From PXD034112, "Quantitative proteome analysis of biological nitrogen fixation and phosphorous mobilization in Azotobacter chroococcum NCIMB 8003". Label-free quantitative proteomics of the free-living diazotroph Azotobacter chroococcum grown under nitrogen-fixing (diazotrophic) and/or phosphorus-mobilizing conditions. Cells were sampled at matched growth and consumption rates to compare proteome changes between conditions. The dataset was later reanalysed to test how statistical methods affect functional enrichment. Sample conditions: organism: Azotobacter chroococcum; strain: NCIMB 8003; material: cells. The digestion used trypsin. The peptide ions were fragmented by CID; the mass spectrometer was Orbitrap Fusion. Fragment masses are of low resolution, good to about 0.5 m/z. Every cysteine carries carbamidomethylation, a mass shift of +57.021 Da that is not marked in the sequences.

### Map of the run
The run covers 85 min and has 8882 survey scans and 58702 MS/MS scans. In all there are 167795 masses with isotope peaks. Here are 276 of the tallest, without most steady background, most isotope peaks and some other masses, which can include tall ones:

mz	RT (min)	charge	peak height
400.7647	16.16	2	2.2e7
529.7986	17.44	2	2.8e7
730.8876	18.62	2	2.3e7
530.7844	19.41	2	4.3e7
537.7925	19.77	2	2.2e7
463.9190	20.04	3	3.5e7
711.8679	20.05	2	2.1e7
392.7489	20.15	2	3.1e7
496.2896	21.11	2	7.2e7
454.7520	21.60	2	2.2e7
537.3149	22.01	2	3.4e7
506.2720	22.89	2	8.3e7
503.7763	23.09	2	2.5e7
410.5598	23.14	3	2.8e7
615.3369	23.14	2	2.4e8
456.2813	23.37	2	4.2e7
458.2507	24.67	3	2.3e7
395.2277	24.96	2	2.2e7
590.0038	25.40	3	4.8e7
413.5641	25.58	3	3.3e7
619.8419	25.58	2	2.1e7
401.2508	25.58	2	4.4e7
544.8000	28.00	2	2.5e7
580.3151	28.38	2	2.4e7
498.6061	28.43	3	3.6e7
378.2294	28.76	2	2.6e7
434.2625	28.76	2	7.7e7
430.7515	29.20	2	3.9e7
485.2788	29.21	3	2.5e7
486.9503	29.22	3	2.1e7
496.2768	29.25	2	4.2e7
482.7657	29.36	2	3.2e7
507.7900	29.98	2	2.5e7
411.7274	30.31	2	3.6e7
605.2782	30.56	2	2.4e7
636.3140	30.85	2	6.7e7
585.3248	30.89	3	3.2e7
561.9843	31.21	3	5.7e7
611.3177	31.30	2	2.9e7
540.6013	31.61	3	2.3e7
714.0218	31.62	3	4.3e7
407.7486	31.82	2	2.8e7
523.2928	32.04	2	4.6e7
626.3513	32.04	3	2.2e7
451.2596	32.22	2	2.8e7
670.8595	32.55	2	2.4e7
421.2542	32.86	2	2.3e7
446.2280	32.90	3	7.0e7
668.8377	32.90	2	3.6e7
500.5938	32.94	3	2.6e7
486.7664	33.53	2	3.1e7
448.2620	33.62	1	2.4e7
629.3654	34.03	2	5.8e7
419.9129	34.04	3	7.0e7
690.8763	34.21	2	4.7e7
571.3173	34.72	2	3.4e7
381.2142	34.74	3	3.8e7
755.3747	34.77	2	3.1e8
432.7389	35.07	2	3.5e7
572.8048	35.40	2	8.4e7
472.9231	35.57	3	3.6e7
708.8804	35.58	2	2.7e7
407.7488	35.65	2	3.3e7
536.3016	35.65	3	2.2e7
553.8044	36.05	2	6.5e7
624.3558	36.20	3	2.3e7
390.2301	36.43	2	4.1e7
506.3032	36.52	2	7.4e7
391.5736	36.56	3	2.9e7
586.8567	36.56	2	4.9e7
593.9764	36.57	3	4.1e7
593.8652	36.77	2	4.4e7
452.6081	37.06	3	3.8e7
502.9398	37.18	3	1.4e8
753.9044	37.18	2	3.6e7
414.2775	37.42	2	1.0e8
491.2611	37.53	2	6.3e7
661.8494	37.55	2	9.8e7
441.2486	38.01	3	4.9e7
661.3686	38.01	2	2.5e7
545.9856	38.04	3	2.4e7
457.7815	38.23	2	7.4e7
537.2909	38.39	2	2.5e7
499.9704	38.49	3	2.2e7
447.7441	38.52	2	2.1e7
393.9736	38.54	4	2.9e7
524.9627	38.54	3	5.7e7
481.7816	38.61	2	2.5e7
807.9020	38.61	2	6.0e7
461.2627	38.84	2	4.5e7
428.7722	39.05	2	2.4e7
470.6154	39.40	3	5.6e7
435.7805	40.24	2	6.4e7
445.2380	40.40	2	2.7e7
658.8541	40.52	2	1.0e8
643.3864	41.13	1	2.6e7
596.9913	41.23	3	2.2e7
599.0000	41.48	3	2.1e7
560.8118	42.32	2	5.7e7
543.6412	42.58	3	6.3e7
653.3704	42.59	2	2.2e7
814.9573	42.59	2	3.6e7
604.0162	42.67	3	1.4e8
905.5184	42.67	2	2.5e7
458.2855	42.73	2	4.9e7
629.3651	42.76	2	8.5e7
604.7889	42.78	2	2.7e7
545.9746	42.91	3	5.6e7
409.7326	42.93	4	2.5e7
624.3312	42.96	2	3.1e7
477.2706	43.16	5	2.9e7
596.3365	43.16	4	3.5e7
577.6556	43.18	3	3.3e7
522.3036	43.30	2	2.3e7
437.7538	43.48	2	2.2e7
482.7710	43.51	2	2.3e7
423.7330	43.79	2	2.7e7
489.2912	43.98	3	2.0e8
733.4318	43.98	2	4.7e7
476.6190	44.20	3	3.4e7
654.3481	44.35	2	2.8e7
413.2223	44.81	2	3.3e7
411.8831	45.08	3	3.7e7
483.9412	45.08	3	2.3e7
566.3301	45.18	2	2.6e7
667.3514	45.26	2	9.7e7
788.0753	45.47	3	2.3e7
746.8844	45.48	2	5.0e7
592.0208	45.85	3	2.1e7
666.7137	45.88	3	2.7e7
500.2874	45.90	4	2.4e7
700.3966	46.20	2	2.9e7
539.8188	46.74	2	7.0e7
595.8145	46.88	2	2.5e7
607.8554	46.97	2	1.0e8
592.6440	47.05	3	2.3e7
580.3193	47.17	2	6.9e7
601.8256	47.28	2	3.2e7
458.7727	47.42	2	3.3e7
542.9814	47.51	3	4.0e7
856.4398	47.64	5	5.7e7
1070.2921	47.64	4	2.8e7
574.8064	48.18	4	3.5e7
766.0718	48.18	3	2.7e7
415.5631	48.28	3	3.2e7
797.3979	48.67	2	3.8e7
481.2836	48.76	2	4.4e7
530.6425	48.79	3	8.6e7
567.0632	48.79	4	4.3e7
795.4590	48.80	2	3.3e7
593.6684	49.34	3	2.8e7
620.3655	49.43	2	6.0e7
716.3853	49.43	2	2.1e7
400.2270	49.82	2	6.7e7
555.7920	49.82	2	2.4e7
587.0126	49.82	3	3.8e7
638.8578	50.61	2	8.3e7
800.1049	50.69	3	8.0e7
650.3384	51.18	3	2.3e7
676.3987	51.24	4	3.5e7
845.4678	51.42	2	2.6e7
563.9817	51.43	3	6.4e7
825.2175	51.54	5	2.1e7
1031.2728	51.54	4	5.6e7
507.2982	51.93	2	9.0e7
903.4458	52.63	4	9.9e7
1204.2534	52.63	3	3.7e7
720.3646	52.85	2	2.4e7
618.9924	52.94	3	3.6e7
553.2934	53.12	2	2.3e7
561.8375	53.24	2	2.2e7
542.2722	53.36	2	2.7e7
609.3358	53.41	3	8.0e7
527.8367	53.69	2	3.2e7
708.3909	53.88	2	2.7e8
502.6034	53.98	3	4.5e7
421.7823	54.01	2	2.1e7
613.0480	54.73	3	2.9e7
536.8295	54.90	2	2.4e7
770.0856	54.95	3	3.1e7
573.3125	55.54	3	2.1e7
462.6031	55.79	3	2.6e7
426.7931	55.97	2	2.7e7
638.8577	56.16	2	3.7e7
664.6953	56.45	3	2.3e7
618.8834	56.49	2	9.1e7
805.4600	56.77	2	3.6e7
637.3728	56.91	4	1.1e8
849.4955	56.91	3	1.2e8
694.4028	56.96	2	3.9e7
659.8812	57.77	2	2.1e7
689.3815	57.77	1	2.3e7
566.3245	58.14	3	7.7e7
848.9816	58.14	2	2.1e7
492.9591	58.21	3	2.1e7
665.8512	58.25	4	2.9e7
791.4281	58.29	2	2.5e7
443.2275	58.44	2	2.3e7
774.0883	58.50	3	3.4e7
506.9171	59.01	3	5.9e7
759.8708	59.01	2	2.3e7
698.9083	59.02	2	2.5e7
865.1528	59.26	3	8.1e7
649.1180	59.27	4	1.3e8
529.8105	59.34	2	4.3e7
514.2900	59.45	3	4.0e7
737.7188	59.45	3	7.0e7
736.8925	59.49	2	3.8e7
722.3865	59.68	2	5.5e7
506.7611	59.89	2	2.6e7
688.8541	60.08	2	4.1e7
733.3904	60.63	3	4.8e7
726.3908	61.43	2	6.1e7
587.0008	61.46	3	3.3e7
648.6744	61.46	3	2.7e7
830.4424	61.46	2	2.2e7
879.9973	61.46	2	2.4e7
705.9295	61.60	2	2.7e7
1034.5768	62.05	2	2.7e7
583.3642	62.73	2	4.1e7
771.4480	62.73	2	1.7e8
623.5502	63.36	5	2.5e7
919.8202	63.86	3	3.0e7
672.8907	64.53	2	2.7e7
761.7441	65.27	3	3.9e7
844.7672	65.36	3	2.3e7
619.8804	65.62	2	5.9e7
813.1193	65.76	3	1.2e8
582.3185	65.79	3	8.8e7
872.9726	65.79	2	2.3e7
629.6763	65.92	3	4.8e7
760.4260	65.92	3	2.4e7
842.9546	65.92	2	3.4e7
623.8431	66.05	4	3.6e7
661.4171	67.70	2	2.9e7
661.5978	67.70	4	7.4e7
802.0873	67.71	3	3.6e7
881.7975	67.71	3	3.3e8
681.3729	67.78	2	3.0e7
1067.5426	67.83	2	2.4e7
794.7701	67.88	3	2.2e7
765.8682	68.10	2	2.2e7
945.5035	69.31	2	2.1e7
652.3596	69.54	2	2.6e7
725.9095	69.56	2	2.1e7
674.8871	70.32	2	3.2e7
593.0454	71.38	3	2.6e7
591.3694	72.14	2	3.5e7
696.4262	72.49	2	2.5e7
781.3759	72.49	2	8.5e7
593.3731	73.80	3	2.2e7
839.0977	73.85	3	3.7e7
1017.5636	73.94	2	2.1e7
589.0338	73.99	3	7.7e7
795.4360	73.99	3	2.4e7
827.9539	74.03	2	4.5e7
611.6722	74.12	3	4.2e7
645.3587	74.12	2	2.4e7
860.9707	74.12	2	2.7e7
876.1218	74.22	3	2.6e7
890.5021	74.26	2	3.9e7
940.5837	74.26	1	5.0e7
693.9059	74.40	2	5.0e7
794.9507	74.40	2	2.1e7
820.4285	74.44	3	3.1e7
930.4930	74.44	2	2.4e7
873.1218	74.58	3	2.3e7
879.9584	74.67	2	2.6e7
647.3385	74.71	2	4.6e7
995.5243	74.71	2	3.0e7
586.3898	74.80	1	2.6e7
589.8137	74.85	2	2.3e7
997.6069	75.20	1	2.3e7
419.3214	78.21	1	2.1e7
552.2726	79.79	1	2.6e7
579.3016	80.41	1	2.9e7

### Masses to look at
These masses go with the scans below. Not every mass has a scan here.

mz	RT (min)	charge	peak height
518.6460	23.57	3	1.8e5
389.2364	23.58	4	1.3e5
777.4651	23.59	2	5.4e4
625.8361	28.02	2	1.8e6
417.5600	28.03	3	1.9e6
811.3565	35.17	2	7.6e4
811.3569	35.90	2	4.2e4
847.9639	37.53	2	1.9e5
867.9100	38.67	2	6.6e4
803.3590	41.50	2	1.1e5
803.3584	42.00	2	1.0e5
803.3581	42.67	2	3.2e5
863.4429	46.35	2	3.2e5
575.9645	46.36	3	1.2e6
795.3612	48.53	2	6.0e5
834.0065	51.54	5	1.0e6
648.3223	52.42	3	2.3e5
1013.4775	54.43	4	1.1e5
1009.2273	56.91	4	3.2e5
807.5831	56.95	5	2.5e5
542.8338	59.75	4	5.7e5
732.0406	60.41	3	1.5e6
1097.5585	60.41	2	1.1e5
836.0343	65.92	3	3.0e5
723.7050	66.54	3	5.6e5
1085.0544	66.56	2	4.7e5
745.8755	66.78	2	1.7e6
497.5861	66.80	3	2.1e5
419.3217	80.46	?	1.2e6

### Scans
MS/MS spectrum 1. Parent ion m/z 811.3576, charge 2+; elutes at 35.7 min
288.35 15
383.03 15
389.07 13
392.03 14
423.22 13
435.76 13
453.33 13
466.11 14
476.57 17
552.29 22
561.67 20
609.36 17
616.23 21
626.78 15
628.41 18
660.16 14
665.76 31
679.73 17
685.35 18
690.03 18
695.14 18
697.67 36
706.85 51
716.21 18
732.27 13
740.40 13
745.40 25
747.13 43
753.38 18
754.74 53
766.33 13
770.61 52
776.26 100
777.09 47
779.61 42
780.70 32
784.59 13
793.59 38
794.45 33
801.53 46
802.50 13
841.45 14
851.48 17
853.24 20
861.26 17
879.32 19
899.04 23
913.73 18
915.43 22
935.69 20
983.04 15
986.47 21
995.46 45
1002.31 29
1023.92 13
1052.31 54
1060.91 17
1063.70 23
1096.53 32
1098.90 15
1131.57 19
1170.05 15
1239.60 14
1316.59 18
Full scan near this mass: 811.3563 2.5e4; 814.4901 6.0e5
Rank 1: ASM[+15.9949]GYTGSADIETM[+15.9949]R
Match confidence: 0.99
Alternative assignments: none close
Peak annotations: y3+ at 423.22; y4+ at 552.29; b6-H2O+ at 609.36; b8-H2O+ at 753.38; y14++ at 776.26; y7+ at 851.48; y9+ at 995.46; y10+ at 1096.53; y12+ at 1316.59

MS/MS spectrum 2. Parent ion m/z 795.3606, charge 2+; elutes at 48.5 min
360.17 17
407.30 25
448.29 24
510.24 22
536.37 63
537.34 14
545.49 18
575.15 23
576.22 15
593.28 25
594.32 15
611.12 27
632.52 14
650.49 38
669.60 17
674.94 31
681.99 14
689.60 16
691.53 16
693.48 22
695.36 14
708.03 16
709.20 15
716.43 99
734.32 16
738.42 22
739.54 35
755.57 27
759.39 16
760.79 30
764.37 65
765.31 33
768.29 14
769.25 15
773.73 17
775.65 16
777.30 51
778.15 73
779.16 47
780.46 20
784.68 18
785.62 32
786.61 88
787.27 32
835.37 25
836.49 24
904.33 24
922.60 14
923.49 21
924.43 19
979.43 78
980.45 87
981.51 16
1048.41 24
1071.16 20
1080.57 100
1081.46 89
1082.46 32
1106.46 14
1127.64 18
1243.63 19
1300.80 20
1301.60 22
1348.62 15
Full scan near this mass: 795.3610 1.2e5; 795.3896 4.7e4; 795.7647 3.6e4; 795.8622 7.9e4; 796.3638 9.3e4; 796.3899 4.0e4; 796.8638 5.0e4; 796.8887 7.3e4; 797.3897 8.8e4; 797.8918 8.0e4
Rank 1: ASMGYTGSADIETMR
Match confidence: 0.99
Alternative assignments: none close
Peak annotations: y3+ at 407.30; b5+ at 510.24; y4+ at 536.37; y4+ M+1 at 537.34; b6-H2O+ at 593.28; b6+ at 611.12; y13++ at 716.43; y6+ at 764.37; y6+ M+1 at 765.31; precursor-H2O++ at 786.61; precursor-NH3++ at 787.27; y7+ at 835.37; y8+ at 922.60; b10-H2O+ at 923.49; y9+ at 979.43; y10+ at 1080.57; y11+ at 1243.63; y12+ at 1300.80

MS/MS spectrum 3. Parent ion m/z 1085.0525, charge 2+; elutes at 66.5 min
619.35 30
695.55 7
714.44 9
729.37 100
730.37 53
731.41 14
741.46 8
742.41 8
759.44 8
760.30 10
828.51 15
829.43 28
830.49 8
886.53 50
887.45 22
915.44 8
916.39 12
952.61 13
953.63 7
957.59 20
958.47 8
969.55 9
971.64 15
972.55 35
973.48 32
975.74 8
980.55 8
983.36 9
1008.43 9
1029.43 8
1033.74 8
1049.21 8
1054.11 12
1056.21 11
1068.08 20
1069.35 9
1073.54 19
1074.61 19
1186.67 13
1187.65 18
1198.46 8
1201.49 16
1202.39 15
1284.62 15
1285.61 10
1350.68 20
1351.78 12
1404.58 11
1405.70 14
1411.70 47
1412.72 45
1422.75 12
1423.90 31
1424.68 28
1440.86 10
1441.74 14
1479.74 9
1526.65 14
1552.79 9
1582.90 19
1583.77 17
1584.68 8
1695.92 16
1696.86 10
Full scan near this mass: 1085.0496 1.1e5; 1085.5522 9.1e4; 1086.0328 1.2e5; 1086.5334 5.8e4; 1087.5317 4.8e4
Rank 1: AAGYTNIEYLTGSVPEDQLK
Match confidence: 0.90
Alternative assignments: none close
Peak annotations: y6+ at 729.37; y6+ M+1 at 730.37; y7+ at 828.51; y8+ at 915.44; y9+ at 972.55; b9+ at 983.36; y10+ at 1073.54; y11+ at 1186.67; b14-H2O+ at 1422.75; b14+ at 1440.86

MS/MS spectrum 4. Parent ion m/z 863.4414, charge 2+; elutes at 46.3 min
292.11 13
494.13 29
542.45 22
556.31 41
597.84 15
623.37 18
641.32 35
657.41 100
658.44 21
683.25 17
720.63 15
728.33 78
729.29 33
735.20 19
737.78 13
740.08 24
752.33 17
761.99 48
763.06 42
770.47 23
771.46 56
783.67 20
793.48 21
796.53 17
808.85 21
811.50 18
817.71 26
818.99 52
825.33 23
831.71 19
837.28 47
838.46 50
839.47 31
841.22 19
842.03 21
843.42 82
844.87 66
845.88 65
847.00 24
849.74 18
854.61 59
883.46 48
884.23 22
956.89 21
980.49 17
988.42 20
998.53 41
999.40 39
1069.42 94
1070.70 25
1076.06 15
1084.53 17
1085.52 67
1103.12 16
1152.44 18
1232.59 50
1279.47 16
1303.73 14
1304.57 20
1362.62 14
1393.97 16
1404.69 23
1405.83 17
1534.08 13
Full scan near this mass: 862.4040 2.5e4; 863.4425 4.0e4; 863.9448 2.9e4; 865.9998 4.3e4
Rank 1: ALHTAFELDAPARQGE
Match confidence: 0.99
Alternative assignments: none close
Peak annotations: b5+ at 494.13; b6-H2O+ at 623.37; b6+ at 641.32; y6+ at 657.41; y6+ M+1 at 658.44; y7+ at 728.33; y7+ M+1 at 729.29; b7-H2O+ at 752.33; b7+ at 770.47; y14++ at 771.46; y8+ at 843.42; precursor-H2O++ at 854.61; b8+ at 883.46; b9-H2O+ at 980.49; b9+ at 998.53; b10+ at 1069.42; y10+ at 1085.52; y11+ at 1232.59; y12+ at 1303.73; y13+ at 1404.69; y13+ M+1 at 1405.83

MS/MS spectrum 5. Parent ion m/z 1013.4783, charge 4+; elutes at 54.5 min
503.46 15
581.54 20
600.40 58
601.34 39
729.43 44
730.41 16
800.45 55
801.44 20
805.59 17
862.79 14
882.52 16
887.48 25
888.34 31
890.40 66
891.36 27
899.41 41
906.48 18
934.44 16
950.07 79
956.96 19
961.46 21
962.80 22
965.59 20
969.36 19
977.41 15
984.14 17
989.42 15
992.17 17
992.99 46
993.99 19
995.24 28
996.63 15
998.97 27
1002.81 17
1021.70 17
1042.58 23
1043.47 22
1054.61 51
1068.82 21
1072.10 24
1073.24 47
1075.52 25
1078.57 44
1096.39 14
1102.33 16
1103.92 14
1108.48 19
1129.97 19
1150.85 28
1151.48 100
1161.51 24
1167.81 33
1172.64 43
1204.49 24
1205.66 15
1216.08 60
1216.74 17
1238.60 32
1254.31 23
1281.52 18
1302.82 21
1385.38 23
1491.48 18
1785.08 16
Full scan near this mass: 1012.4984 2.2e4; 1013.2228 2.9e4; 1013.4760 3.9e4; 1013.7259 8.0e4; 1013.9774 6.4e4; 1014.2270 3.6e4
Rank 1: YQLEQLDPHGEPFNPEHHQAM[+15.9949]AMEESTSAEPGSVLK isolated at M+1
Match confidence: 0.45
Alternative assignments: YQLEQLDPHGEPFNPEHHQAMAM[+15.9949]EESTSAEPGSVLK isolated at M+1 [0.40]; other [0.15]
Same sequence; the site is what is uncertain.
Peak annotations, assuming the first: y5+ at 503.46; y6+ at 600.40; y7+ at 729.43; y7+ M+1 at 730.41; y8+ at 800.45; y8+ M+1 at 801.44; b22+++ at 862.79; y9+ at 887.48; b7+ at 890.40; b7+ M+1 at 891.36; b23+++ at 906.48; b26+++ or y28+++ at 1021.70; y11+ at 1075.52; y20++ at 1078.57; b30+++ at 1150.85; y12+ at 1204.49; y12+ M+1 at 1205.66; y33+++ at 1216.08

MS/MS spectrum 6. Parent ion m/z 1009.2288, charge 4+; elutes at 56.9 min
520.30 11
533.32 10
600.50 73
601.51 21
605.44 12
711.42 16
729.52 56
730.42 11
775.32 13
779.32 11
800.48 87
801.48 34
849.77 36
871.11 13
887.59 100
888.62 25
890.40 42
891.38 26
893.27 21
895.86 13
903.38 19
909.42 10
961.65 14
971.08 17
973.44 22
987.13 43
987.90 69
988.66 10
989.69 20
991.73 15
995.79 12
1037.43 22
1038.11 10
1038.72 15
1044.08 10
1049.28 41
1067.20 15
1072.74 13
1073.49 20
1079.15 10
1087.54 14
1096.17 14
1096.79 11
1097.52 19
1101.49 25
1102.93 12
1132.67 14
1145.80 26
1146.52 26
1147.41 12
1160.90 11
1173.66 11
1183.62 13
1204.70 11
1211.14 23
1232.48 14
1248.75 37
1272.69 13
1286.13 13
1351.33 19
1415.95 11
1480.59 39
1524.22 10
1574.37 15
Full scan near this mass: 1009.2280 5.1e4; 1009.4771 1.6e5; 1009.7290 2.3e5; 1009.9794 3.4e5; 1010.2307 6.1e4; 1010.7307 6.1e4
Rank 1: YQLEQLDPHGEPFNPEHHQAMAMEESTSAEPGSVLK
Match confidence: 0.90
Alternative assignments: none close
Peak annotations: y6+ at 600.50; y6+ M+1 at 601.51; y7-H2O+ at 711.42; y7+ at 729.52; y7+ M+1 at 730.42; b6+ at 775.32; y8+ at 800.48; y8+ M+1 at 801.48; y9+ at 887.59; y9+ M+1 at 888.62; b7+ at 890.40; b7+ M+1 at 891.38; y27+++ at 971.08; y29+++ at 1049.28; b28+++ at 1079.15; y30+++ at 1087.54; b30+++ at 1145.80; y22++ at 1183.62; y12+ at 1204.70; b23++ at 1351.33; b24++ at 1415.95; b25++ at 1480.59; b27++ at 1574.37

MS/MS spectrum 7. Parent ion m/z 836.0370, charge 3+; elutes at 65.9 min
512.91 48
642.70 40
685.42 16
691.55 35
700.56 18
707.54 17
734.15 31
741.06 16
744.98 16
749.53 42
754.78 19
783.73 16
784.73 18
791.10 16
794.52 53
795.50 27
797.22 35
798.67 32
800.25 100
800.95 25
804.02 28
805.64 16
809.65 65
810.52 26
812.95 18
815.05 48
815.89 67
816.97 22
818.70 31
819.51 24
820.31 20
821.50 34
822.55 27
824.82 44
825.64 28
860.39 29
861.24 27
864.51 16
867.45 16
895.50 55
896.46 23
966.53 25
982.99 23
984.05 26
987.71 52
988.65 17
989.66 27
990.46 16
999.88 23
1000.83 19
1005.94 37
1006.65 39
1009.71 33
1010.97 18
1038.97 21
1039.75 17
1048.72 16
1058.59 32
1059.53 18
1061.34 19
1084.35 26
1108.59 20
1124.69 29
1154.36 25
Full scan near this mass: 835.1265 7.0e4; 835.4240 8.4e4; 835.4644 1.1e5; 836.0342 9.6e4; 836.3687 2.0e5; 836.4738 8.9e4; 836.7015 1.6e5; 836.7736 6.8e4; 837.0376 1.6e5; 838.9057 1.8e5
Rank 1: not identified

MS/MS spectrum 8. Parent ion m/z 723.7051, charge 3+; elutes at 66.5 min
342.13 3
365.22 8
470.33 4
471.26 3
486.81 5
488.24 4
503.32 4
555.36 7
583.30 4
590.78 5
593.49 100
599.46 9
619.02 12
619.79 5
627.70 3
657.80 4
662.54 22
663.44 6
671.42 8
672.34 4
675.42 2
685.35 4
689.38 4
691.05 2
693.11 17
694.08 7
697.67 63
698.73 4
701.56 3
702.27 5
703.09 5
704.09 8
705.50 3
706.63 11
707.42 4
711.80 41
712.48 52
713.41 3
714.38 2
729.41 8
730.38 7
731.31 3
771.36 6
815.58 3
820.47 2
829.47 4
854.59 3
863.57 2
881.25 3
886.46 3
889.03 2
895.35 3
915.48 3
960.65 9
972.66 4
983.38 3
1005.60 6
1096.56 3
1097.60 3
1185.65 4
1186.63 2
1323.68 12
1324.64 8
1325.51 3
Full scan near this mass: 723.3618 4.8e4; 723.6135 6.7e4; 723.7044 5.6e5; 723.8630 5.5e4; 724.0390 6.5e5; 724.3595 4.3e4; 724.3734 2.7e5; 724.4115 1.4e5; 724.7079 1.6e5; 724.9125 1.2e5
Same neutral mass as scan 3, at another charge and at about the same time. Recurring here: that scan's b9+, y6+, y8+ and y9+.
Rank 1: AAGYTNIEYLTGSVPEDQLK
Match confidence: 0.90
Alternative assignments: none close
Peak annotations: y6++ at 365.22; y4+ at 503.32; y11++ at 593.49; b11++ at 599.46; b12-H2O++ at 619.02; b13-H2O++ at 662.54; b13++ at 671.42; y12++ at 675.42; b14-H2O++ at 711.80; y6+ at 729.41; b8+ at 820.47; y8+ at 915.48; y9+ at 972.66; b9+ at 983.38; b10+ at 1096.56; b13-H2O+ at 1323.68; b13-H2O+ M+1 at 1324.64

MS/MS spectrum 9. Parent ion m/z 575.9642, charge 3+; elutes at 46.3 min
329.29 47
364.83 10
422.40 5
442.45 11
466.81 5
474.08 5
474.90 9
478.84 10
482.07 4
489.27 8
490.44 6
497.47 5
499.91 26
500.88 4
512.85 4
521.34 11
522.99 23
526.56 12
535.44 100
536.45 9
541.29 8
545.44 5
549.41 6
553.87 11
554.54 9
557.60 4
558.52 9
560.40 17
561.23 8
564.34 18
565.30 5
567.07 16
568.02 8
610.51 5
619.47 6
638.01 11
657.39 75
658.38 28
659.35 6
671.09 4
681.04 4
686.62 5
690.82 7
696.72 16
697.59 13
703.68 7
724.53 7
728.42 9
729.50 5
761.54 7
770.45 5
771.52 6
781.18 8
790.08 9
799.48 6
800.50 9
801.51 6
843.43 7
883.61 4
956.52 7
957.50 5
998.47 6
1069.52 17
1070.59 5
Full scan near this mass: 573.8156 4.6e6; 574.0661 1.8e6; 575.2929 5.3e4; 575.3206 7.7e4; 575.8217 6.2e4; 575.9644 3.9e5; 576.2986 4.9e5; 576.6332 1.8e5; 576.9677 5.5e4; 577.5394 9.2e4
Same neutral mass as scan 4, in a different charge state and at about the same time. The peaks in common include that scan's b7+, b8+, b9+, b10+, y6+, y7+, y8+ and y14++.
Rank 1: ALHTAFELDAPARQGE
Match confidence: 0.99
Alternative assignments: none close
Peak annotations: y6++ at 329.29; y7++ at 364.83; y8++ at 422.40; b8++ at 442.45; y9++ at 478.84; y4+ at 489.27; b9++ at 499.91; b10-H2O++ at 526.56; b10++ at 535.44; y5+ at 560.40; y5+ M+1 at 561.23; b12++ at 619.47; y6+ at 657.39; y6+ M+1 at 658.38; y7+ at 728.42; y7+ M+1 at 729.50; b14++ at 761.54; b7+ at 770.45; y14++ at 771.52; b15++ at 790.08; y8+ at 843.43; b8+ at 883.61; y9+ at 956.52; y9+ M+1 at 957.50; b9+ at 998.47; b10+ at 1069.52; b10+ M+1 at 1070.59

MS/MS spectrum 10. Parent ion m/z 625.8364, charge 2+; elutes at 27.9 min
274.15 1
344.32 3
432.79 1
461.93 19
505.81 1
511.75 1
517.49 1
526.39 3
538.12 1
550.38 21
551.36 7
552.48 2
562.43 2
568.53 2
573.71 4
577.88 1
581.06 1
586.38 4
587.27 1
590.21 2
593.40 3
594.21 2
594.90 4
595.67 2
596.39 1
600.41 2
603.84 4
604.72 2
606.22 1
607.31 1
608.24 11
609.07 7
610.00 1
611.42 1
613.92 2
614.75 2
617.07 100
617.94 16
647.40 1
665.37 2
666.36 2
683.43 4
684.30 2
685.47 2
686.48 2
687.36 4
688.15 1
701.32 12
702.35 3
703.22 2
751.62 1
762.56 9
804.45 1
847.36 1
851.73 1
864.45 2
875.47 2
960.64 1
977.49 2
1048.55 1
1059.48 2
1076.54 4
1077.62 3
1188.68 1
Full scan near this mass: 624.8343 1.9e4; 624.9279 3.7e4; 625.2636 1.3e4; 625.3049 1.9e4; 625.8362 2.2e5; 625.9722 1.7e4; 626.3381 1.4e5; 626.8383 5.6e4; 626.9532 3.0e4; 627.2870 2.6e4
Rank 1: QAETRDYIVR
Match confidence: 0.99
Alternative assignments: none close
Peak annotations: y7++ at 461.93; y8++ at 526.39; y4+ at 550.38; y4+ M+1 at 551.36; b5+ at 586.38; b5+ M+1 at 587.27; precursor-H2O++ at 617.07; y5+ at 665.37; b6-H2O+ at 683.43; b6+ at 701.32; b6+ M+1 at 702.35; b7+ at 864.45; b9-NH3+ at 1059.48; b9+ at 1076.54; b9+ M+1 at 1077.62

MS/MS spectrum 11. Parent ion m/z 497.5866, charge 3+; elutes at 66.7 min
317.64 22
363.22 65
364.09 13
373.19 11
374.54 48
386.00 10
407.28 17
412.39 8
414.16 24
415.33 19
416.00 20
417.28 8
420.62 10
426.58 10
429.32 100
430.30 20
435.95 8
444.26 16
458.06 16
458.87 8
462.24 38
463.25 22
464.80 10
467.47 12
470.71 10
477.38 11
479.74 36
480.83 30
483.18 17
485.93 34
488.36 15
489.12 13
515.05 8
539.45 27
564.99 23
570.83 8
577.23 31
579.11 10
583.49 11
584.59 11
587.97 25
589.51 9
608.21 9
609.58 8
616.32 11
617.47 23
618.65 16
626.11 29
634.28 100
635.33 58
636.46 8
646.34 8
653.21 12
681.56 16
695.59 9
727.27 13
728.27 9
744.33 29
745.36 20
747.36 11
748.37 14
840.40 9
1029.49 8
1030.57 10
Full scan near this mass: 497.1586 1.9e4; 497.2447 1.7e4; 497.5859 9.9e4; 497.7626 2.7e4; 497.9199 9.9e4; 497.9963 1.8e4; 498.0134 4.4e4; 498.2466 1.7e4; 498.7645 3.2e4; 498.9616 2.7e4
Rank 1: ADNLSGWLGDVSTR
Match confidence: 0.99
Alternative assignments: none close
Peak annotations: y6++ at 317.64; y3+ at 363.22; y3+ M+1 at 364.09; y7++ at 374.54; b4+ at 414.16; b8++ at 429.32; y4-H2O+ at 444.26; y4+ at 462.24; y8++ at 467.47; b5-H2O+ at 483.18; y10++ at 539.45; b11++ at 564.99; y5+ at 577.23; b12++ at 608.21; y6-H2O+ at 616.32; y6+ at 634.28; b7+ at 744.33; y7+ at 747.36; b10+ at 1029.49

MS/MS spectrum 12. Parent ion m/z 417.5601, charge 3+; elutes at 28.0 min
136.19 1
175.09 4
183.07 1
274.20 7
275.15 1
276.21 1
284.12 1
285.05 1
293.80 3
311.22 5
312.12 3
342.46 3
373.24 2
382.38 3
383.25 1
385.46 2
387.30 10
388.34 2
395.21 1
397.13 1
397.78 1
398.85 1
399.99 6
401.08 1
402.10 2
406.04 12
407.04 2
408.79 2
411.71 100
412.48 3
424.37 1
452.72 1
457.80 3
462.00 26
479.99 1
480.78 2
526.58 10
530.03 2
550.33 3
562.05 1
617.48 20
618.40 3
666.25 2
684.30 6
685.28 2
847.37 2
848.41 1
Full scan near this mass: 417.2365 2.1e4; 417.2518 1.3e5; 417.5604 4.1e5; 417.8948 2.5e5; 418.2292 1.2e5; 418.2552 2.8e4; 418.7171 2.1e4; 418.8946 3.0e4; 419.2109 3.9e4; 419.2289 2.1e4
The same neutral mass as scan 10, in a different charge state and at about the same time. Recurring here: that scan's y4+, y7++ and y8++.
Rank 1: QAETRDYIVR
Match confidence: 0.99
Alternative assignments: none close
Peak annotations: y1+ at 175.09; y2+ at 274.20; b5++ at 293.80; b3-H2O+ at 311.22; y3+ at 387.30; y3+ M+1 at 388.34; y7++ at 462.00; y8++ at 526.58; y4+ at 550.33; b6-NH3+ at 684.30; b6-NH3+ M+1 at 685.28; b7-NH3+ at 847.37; b7-NH3+ M+1 at 848.41

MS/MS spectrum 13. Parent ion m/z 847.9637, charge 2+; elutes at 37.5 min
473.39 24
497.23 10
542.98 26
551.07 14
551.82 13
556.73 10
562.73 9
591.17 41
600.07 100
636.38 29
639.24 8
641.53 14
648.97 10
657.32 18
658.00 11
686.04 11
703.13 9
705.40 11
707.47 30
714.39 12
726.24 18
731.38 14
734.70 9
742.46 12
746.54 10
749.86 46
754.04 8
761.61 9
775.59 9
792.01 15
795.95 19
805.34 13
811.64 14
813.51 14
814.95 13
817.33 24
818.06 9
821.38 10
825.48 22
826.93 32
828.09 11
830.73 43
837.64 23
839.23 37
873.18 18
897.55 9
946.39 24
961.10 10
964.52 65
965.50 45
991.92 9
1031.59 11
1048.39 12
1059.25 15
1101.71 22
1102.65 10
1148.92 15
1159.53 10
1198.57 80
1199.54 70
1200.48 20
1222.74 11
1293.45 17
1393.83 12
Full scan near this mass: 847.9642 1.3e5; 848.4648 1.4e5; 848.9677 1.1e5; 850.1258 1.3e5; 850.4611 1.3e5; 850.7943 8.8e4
Rank 1: [-17.0265]-QAVTNPHNTLYAVKR
Match confidence: 0.99
Alternative assignments: none close
Peak annotations: y4+ at 473.39; b5+ at 497.23; y10++ at 600.07; y5+ at 636.38; y12++ at 707.47; b7-NH3+ at 714.39; b7+ at 731.38; precursor-H2O++ at 839.23; b9+ at 946.39; y8+ at 964.52; y8+ M+1 at 965.50; y9+ at 1101.71; y9+ M+1 at 1102.65; y10+ at 1198.57; y10+ M+1 at 1199.54; b11+ at 1222.74; b12+ at 1293.45

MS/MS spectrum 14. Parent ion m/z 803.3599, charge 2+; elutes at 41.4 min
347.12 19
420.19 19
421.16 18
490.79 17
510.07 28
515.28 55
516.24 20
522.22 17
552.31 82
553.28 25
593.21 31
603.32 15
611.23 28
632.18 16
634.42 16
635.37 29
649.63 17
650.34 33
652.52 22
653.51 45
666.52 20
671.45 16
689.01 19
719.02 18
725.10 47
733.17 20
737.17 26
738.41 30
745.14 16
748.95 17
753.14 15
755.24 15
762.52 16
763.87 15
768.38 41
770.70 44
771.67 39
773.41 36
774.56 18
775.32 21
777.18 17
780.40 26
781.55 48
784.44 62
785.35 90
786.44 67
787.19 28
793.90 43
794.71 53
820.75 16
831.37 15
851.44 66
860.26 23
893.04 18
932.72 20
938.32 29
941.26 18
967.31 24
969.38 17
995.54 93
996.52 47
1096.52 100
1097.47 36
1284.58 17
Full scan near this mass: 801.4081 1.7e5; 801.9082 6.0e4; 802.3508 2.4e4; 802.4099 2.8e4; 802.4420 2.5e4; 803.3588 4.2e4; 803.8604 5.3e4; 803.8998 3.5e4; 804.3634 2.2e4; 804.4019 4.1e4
Against scan 1, this peptide measures about 16.00 Da lighter. Shared peaks include that scan's y4+, y7+, y9+ and y10+.
Rank 1: ASMGYTGSADIETM[+15.9949]R
Match confidence: 0.99
Alternative assignments: none close
Peak annotations: b4+ at 347.12; y4+ at 552.31; y4+ M+1 at 553.28; b6-H2O+ at 593.21; b6+ at 611.23; b8+ at 755.24; y6+ at 780.40; precursor-H2O++ at 794.71; y7+ at 851.44; y8+ at 938.32; b10+ at 941.26; y9+ at 995.54; y9+ M+1 at 996.52; y10+ at 1096.52; y10+ M+1 at 1097.47; b13+ at 1284.58

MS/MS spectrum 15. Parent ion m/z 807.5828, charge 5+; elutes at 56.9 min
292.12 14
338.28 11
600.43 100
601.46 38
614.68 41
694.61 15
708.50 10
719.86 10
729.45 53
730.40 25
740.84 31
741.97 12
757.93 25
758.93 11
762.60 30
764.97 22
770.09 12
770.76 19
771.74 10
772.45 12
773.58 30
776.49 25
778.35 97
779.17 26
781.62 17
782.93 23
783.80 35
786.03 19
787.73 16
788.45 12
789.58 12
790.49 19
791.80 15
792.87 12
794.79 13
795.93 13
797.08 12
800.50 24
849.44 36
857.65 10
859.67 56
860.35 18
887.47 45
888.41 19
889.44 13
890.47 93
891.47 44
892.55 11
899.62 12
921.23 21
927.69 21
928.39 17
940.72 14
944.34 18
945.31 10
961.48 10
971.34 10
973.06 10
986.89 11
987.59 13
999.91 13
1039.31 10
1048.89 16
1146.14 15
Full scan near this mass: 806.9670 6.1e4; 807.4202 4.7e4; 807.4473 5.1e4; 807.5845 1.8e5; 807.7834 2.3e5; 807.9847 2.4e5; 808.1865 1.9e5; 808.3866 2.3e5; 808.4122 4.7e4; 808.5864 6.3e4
Same neutral mass as scan 6, at another charge and at about the same time. The peaks in common include that scan's b7+, y6+, y7+, y8+ and y9+.
Rank 1: YQLEQLDPHGEPFNPEHHQAMAMEESTSAEPGSVLK
Match confidence: 0.90
Alternative assignments: none close
Peak annotations: b2+ at 292.12; y6+ at 600.43; y6+ M+1 at 601.46; y7+ at 729.45; y7+ M+1 at 730.40; b13++ at 778.35; y8+ at 800.50; y9+ at 887.47; y9+ M+1 at 888.41; b7+ at 890.47; b7+ M+1 at 891.47; b8+ at 987.59

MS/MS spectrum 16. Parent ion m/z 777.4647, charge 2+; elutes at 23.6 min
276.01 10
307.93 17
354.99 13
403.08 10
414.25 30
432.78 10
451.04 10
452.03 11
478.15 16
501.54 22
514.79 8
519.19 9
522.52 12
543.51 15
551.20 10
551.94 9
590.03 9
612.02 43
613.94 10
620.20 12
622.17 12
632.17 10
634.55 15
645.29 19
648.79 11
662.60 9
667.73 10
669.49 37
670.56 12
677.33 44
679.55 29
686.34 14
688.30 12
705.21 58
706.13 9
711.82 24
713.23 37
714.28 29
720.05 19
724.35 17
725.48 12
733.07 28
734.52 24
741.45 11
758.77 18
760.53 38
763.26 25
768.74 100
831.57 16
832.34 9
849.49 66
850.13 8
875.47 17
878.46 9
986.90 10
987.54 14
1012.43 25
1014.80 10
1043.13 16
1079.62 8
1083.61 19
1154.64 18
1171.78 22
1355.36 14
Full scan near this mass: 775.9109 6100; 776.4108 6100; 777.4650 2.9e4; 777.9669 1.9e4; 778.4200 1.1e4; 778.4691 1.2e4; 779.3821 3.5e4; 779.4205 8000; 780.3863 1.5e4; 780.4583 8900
Rank 1: VVLANAHGLHARPAK
Match confidence: 0.99
Alternative assignments: none close
Peak annotations: b6-NH3+ at 551.20; y6+ at 679.55; b7-NH3+ at 688.30; b7+ at 705.21; b7+ M+1 at 706.13; precursor-H2O++ at 768.74; y8+ at 849.49; b9+ at 875.47; b10+ at 1012.43; b11+ at 1083.61; y11-NH3+ at 1154.64; y11+ at 1171.78

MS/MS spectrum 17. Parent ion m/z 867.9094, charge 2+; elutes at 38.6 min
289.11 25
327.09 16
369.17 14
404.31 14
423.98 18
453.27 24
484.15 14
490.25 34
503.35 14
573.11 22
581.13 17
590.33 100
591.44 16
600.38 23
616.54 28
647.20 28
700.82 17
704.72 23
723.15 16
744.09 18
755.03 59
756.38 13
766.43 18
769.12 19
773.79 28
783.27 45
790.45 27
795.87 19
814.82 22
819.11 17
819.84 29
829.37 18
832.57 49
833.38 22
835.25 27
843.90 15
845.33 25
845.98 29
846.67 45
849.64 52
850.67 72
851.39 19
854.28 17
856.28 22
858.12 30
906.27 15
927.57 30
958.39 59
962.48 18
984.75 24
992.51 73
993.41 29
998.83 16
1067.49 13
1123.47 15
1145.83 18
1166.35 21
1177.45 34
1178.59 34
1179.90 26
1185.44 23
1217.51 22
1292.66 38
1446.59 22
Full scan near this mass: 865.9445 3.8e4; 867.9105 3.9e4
Rank 1: GLSNADGQSDSISVDNR
Match confidence: 0.99
Alternative assignments: none close
Peak annotations: y2+ at 289.11; y3+ at 404.31; y8++ at 453.27; y4+ at 503.35; y5+ at 590.33; y5+ M+1 at 591.44; y15++ at 783.27; y7+ at 790.45; y9+ at 992.51; y9+ M+1 at 993.41; y11+ at 1177.45; y12+ at 1292.66; b15+ at 1446.59

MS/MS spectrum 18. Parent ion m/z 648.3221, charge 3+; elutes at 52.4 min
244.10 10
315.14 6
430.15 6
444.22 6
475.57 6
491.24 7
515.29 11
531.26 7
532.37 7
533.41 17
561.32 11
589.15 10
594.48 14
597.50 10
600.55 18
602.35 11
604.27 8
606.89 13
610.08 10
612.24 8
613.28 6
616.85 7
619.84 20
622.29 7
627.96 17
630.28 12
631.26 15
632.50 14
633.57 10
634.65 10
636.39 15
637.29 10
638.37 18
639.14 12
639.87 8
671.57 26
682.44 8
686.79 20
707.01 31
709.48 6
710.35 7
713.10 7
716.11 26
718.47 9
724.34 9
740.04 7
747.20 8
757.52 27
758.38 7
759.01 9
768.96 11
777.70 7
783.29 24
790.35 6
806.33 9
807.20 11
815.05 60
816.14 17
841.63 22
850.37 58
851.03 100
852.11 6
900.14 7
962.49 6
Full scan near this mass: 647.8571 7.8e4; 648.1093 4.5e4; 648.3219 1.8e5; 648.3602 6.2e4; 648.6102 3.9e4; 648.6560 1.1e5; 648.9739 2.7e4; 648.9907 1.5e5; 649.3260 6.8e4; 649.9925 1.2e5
Rank 1: SGVADTAEFDAFRAQTTR
Match confidence: 0.99
Alternative assignments: none close
Peak annotations: b3+ at 244.10; b4+ at 315.14; b5+ at 430.15; b6+ at 531.26; y9++ at 533.41; y16+++ at 600.55; b7+ at 602.35; y11++ at 671.57; y12++ at 707.01; y13++ at 757.52; y14++ at 815.05; y15++ at 850.37; y16++ at 900.14

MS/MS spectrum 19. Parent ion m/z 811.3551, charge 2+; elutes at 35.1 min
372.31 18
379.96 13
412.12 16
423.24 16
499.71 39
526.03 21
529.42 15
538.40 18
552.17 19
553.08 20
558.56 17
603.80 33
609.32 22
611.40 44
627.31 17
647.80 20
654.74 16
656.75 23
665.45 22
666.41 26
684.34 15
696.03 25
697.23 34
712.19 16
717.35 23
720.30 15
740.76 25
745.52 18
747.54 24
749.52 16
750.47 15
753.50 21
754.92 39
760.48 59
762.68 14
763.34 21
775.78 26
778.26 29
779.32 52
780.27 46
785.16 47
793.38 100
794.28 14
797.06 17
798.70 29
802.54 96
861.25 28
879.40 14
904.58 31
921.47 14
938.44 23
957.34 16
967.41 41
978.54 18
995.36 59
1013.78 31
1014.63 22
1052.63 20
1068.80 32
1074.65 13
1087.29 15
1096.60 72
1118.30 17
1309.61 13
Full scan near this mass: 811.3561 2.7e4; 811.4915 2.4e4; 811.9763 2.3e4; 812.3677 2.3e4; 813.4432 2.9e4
The same precursor as scan 1. Recurring here: scan 1's y3+, y4+, y9+, y10+ and y14++.
Rank 1: ASM[+15.9949]GYTGSADIETM[+15.9949]R
Match confidence: 0.99
Alternative assignments: none close
Peak annotations: y3+ at 423.24; b5+ at 526.03; y4+ at 552.17; b6-H2O+ at 609.32; b6+ at 627.31; y5+ at 665.45; b7+ at 684.34; y6-NH3+ at 763.34; y14++ at 775.78; precursor-H2O++ at 802.54; y8+ at 938.44; b10+ at 957.34; y9+ at 995.36; y10+ at 1096.60

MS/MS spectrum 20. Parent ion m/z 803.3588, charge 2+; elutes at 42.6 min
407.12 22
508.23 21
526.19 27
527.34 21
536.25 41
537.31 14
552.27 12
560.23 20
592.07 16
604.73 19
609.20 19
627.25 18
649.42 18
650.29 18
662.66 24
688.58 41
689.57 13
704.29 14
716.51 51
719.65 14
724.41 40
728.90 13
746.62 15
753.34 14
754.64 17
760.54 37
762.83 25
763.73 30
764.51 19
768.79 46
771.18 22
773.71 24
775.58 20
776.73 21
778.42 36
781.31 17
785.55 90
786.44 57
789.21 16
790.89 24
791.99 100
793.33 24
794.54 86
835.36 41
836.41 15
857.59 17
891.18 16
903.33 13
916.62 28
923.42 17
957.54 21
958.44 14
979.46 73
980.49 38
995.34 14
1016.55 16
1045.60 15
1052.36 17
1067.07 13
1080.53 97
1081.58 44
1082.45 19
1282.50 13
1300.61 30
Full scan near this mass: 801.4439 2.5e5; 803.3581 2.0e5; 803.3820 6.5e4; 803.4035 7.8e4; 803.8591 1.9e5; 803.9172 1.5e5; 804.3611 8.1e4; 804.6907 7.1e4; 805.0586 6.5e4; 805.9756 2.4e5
Compared with scan 19, the neutral mass is about 15.99 Da lighter. Shared peaks include scan 19's b5+ and b6+. Shifted by that mass: that scan's y3+ to 407.12, y4+ to 536.25, y5+ to 649.42, y9+ to 979.46, y10+ to 1080.53.
Rank 1: ASM[+15.9949]GYTGSADIETMR
Match confidence: 0.99
Alternative assignments: none close
Peak annotations: y3+ at 407.12; b5-H2O+ at 508.23; b5+ at 526.19; y4+ at 536.25; y4+ M+1 at 537.31; b6-H2O+ at 609.20; b6+ at 627.25; y5+ at 649.42; y13++ at 724.41; b8-H2O+ at 753.34; b8+ at 771.18; precursor-H2O++ at 794.54; y7+ at 835.36; y7+ M+1 at 836.41; y9+ at 979.46; y9+ M+1 at 980.49; b11-H2O+ at 1052.36; y10+ at 1080.53; y10+ M+1 at 1081.58; b13-H2O+ at 1282.50; y12+ at 1300.61

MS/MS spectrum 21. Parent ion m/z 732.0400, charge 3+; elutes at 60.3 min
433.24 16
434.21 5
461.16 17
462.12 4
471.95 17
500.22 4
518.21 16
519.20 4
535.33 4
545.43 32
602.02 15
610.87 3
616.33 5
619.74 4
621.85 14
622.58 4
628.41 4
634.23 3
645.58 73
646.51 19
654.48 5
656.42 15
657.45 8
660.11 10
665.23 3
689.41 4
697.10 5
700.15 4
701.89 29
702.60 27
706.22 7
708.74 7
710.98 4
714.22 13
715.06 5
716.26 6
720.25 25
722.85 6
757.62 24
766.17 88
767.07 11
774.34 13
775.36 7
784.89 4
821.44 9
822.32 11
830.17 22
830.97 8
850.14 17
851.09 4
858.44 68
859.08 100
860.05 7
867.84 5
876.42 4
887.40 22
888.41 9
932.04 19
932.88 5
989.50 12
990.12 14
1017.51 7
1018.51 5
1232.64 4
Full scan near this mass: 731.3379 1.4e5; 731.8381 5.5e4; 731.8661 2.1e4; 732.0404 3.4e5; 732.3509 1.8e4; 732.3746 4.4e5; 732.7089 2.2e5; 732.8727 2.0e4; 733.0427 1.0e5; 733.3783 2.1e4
Rank 1: ESDFGQQLSIFGNDPKQVGK
Match confidence: 0.99
Alternative assignments: none close
Peak annotations: b4-H2O+ at 461.16; b4-H2O+ M+1 at 462.12; y9++ at 471.95; b5-H2O+ at 518.21; b5-H2O+ M+1 at 519.20; y10++ at 545.43; y11++ at 602.02; y17+++ at 621.85; y12++ at 645.58; y6+ at 656.42; y6+ M+1 at 657.45; y18+++ at 660.11; y13++ at 701.89; y14++ at 766.17; b7-H2O+ at 774.34; y15++ at 830.17; y16++ at 858.44; b8-H2O+ at 887.40; y17++ at 932.04; y18++ at 989.50

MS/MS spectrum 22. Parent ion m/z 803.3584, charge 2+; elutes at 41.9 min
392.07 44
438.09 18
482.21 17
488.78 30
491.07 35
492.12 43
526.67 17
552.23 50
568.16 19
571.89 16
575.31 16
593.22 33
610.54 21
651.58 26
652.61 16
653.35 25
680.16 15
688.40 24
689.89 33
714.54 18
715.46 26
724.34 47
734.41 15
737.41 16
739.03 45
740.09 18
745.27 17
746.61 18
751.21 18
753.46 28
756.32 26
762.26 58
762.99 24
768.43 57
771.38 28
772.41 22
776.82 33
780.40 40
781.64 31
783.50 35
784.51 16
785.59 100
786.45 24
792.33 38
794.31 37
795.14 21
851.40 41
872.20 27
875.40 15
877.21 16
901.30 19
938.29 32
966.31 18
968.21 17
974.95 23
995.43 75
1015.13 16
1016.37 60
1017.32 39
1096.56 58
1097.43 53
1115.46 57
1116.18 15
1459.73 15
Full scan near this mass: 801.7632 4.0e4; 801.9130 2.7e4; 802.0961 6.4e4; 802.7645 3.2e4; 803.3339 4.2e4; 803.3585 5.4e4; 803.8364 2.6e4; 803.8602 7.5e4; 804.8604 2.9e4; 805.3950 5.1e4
The same precursor as scan 14. The peaks in common include that scan's y4+, y6+, y7+, y8+, y9+ and y10+.
Rank 1: ASMGYTGSADIETM[+15.9949]R
Match confidence: 0.99
Alternative assignments: none close
Peak annotations: a5+ at 482.21; b5-H2O+ at 492.12; y4+ at 552.23; b6-H2O+ at 593.22; y13-H2O++ at 715.46; y13++ at 724.34; y6+ at 780.40; precursor-H2O++ at 794.31; y7+ at 851.40; y8+ at 938.29; y9+ at 995.43; y10+ at 1096.56

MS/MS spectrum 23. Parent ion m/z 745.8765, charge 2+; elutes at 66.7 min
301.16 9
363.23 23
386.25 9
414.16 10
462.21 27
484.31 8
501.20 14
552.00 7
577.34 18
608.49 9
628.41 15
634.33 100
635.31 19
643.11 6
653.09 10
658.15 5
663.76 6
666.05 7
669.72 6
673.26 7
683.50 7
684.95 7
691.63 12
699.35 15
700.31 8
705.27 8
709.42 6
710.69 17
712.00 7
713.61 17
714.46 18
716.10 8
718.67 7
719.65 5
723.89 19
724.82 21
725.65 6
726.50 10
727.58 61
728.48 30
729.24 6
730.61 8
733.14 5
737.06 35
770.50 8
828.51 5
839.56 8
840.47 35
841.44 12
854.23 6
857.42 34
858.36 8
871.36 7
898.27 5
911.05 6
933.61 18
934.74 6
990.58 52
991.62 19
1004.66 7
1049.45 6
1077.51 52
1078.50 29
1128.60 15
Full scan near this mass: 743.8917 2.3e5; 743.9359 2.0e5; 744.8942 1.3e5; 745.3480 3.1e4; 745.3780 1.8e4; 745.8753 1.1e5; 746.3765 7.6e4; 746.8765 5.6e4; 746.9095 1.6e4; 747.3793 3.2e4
Same neutral mass as scan 11, at another charge and at about the same time. The peaks in common include that scan's b4+, y3+, y4+, y5+ and y6+.
Rank 1: ADNLSGWLGDVSTR
Match confidence: 0.99
Alternative assignments: none close
Peak annotations: b3+ at 301.16; y3+ at 363.23; a4+ at 386.25; b4+ at 414.16; y4+ at 462.21; b5-NH3+ at 484.31; b5+ at 501.20; y5+ at 577.34; y6+ at 634.33; y6+ M+1 at 635.31; y12++ at 653.09; precursor-H2O++ at 737.06; b8-H2O+ at 839.56; b8+ at 857.42; b8+ M+1 at 858.36; y8+ at 933.61; y8+ M+1 at 934.74; y9+ at 990.58; y9+ M+1 at 991.62; y10+ at 1077.51; y10+ M+1 at 1078.50; b11+ at 1128.60

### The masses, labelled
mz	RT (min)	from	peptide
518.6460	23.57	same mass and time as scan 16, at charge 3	VVLANAHGLHARPAK
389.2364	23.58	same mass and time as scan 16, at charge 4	VVLANAHGLHARPAK
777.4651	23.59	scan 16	VVLANAHGLHARPAK
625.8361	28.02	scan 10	QAETRDYIVR
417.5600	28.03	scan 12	QAETRDYIVR
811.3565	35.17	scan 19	ASM[+15.9949]GYTGSADIETM[+15.9949]R
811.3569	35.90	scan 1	ASM[+15.9949]GYTGSADIETM[+15.9949]R
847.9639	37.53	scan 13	[-17.0265]-QAVTNPHNTLYAVKR
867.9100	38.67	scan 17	GLSNADGQSDSISVDNR
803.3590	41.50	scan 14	ASMGYTGSADIETM[+15.9949]R
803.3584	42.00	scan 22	ASMGYTGSADIETM[+15.9949]R
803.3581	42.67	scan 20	ASM[+15.9949]GYTGSADIETMR
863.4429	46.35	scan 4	ALHTAFELDAPARQGE
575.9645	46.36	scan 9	ALHTAFELDAPARQGE
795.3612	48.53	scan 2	ASMGYTGSADIETMR
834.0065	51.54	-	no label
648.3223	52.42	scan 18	SGVADTAEFDAFRAQTTR
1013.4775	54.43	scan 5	YQLEQLDPHGEPFNPEHHQAM[+15.9949]AMEESTSAEPGSVLK isolated at M+1 (site uncertain)
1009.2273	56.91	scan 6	YQLEQLDPHGEPFNPEHHQAMAMEESTSAEPGSVLK
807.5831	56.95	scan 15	YQLEQLDPHGEPFNPEHHQAMAMEESTSAEPGSVLK
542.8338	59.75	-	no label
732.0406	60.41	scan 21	ESDFGQQLSIFGNDPKQVGK
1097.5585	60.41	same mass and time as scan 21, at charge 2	ESDFGQQLSIFGNDPKQVGK
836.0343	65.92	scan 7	no label
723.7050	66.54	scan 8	AAGYTNIEYLTGSVPEDQLK
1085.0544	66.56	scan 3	AAGYTNIEYLTGSVPEDQLK
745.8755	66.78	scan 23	ADNLSGWLGDVSTR
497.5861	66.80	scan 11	ADNLSGWLGDVSTR
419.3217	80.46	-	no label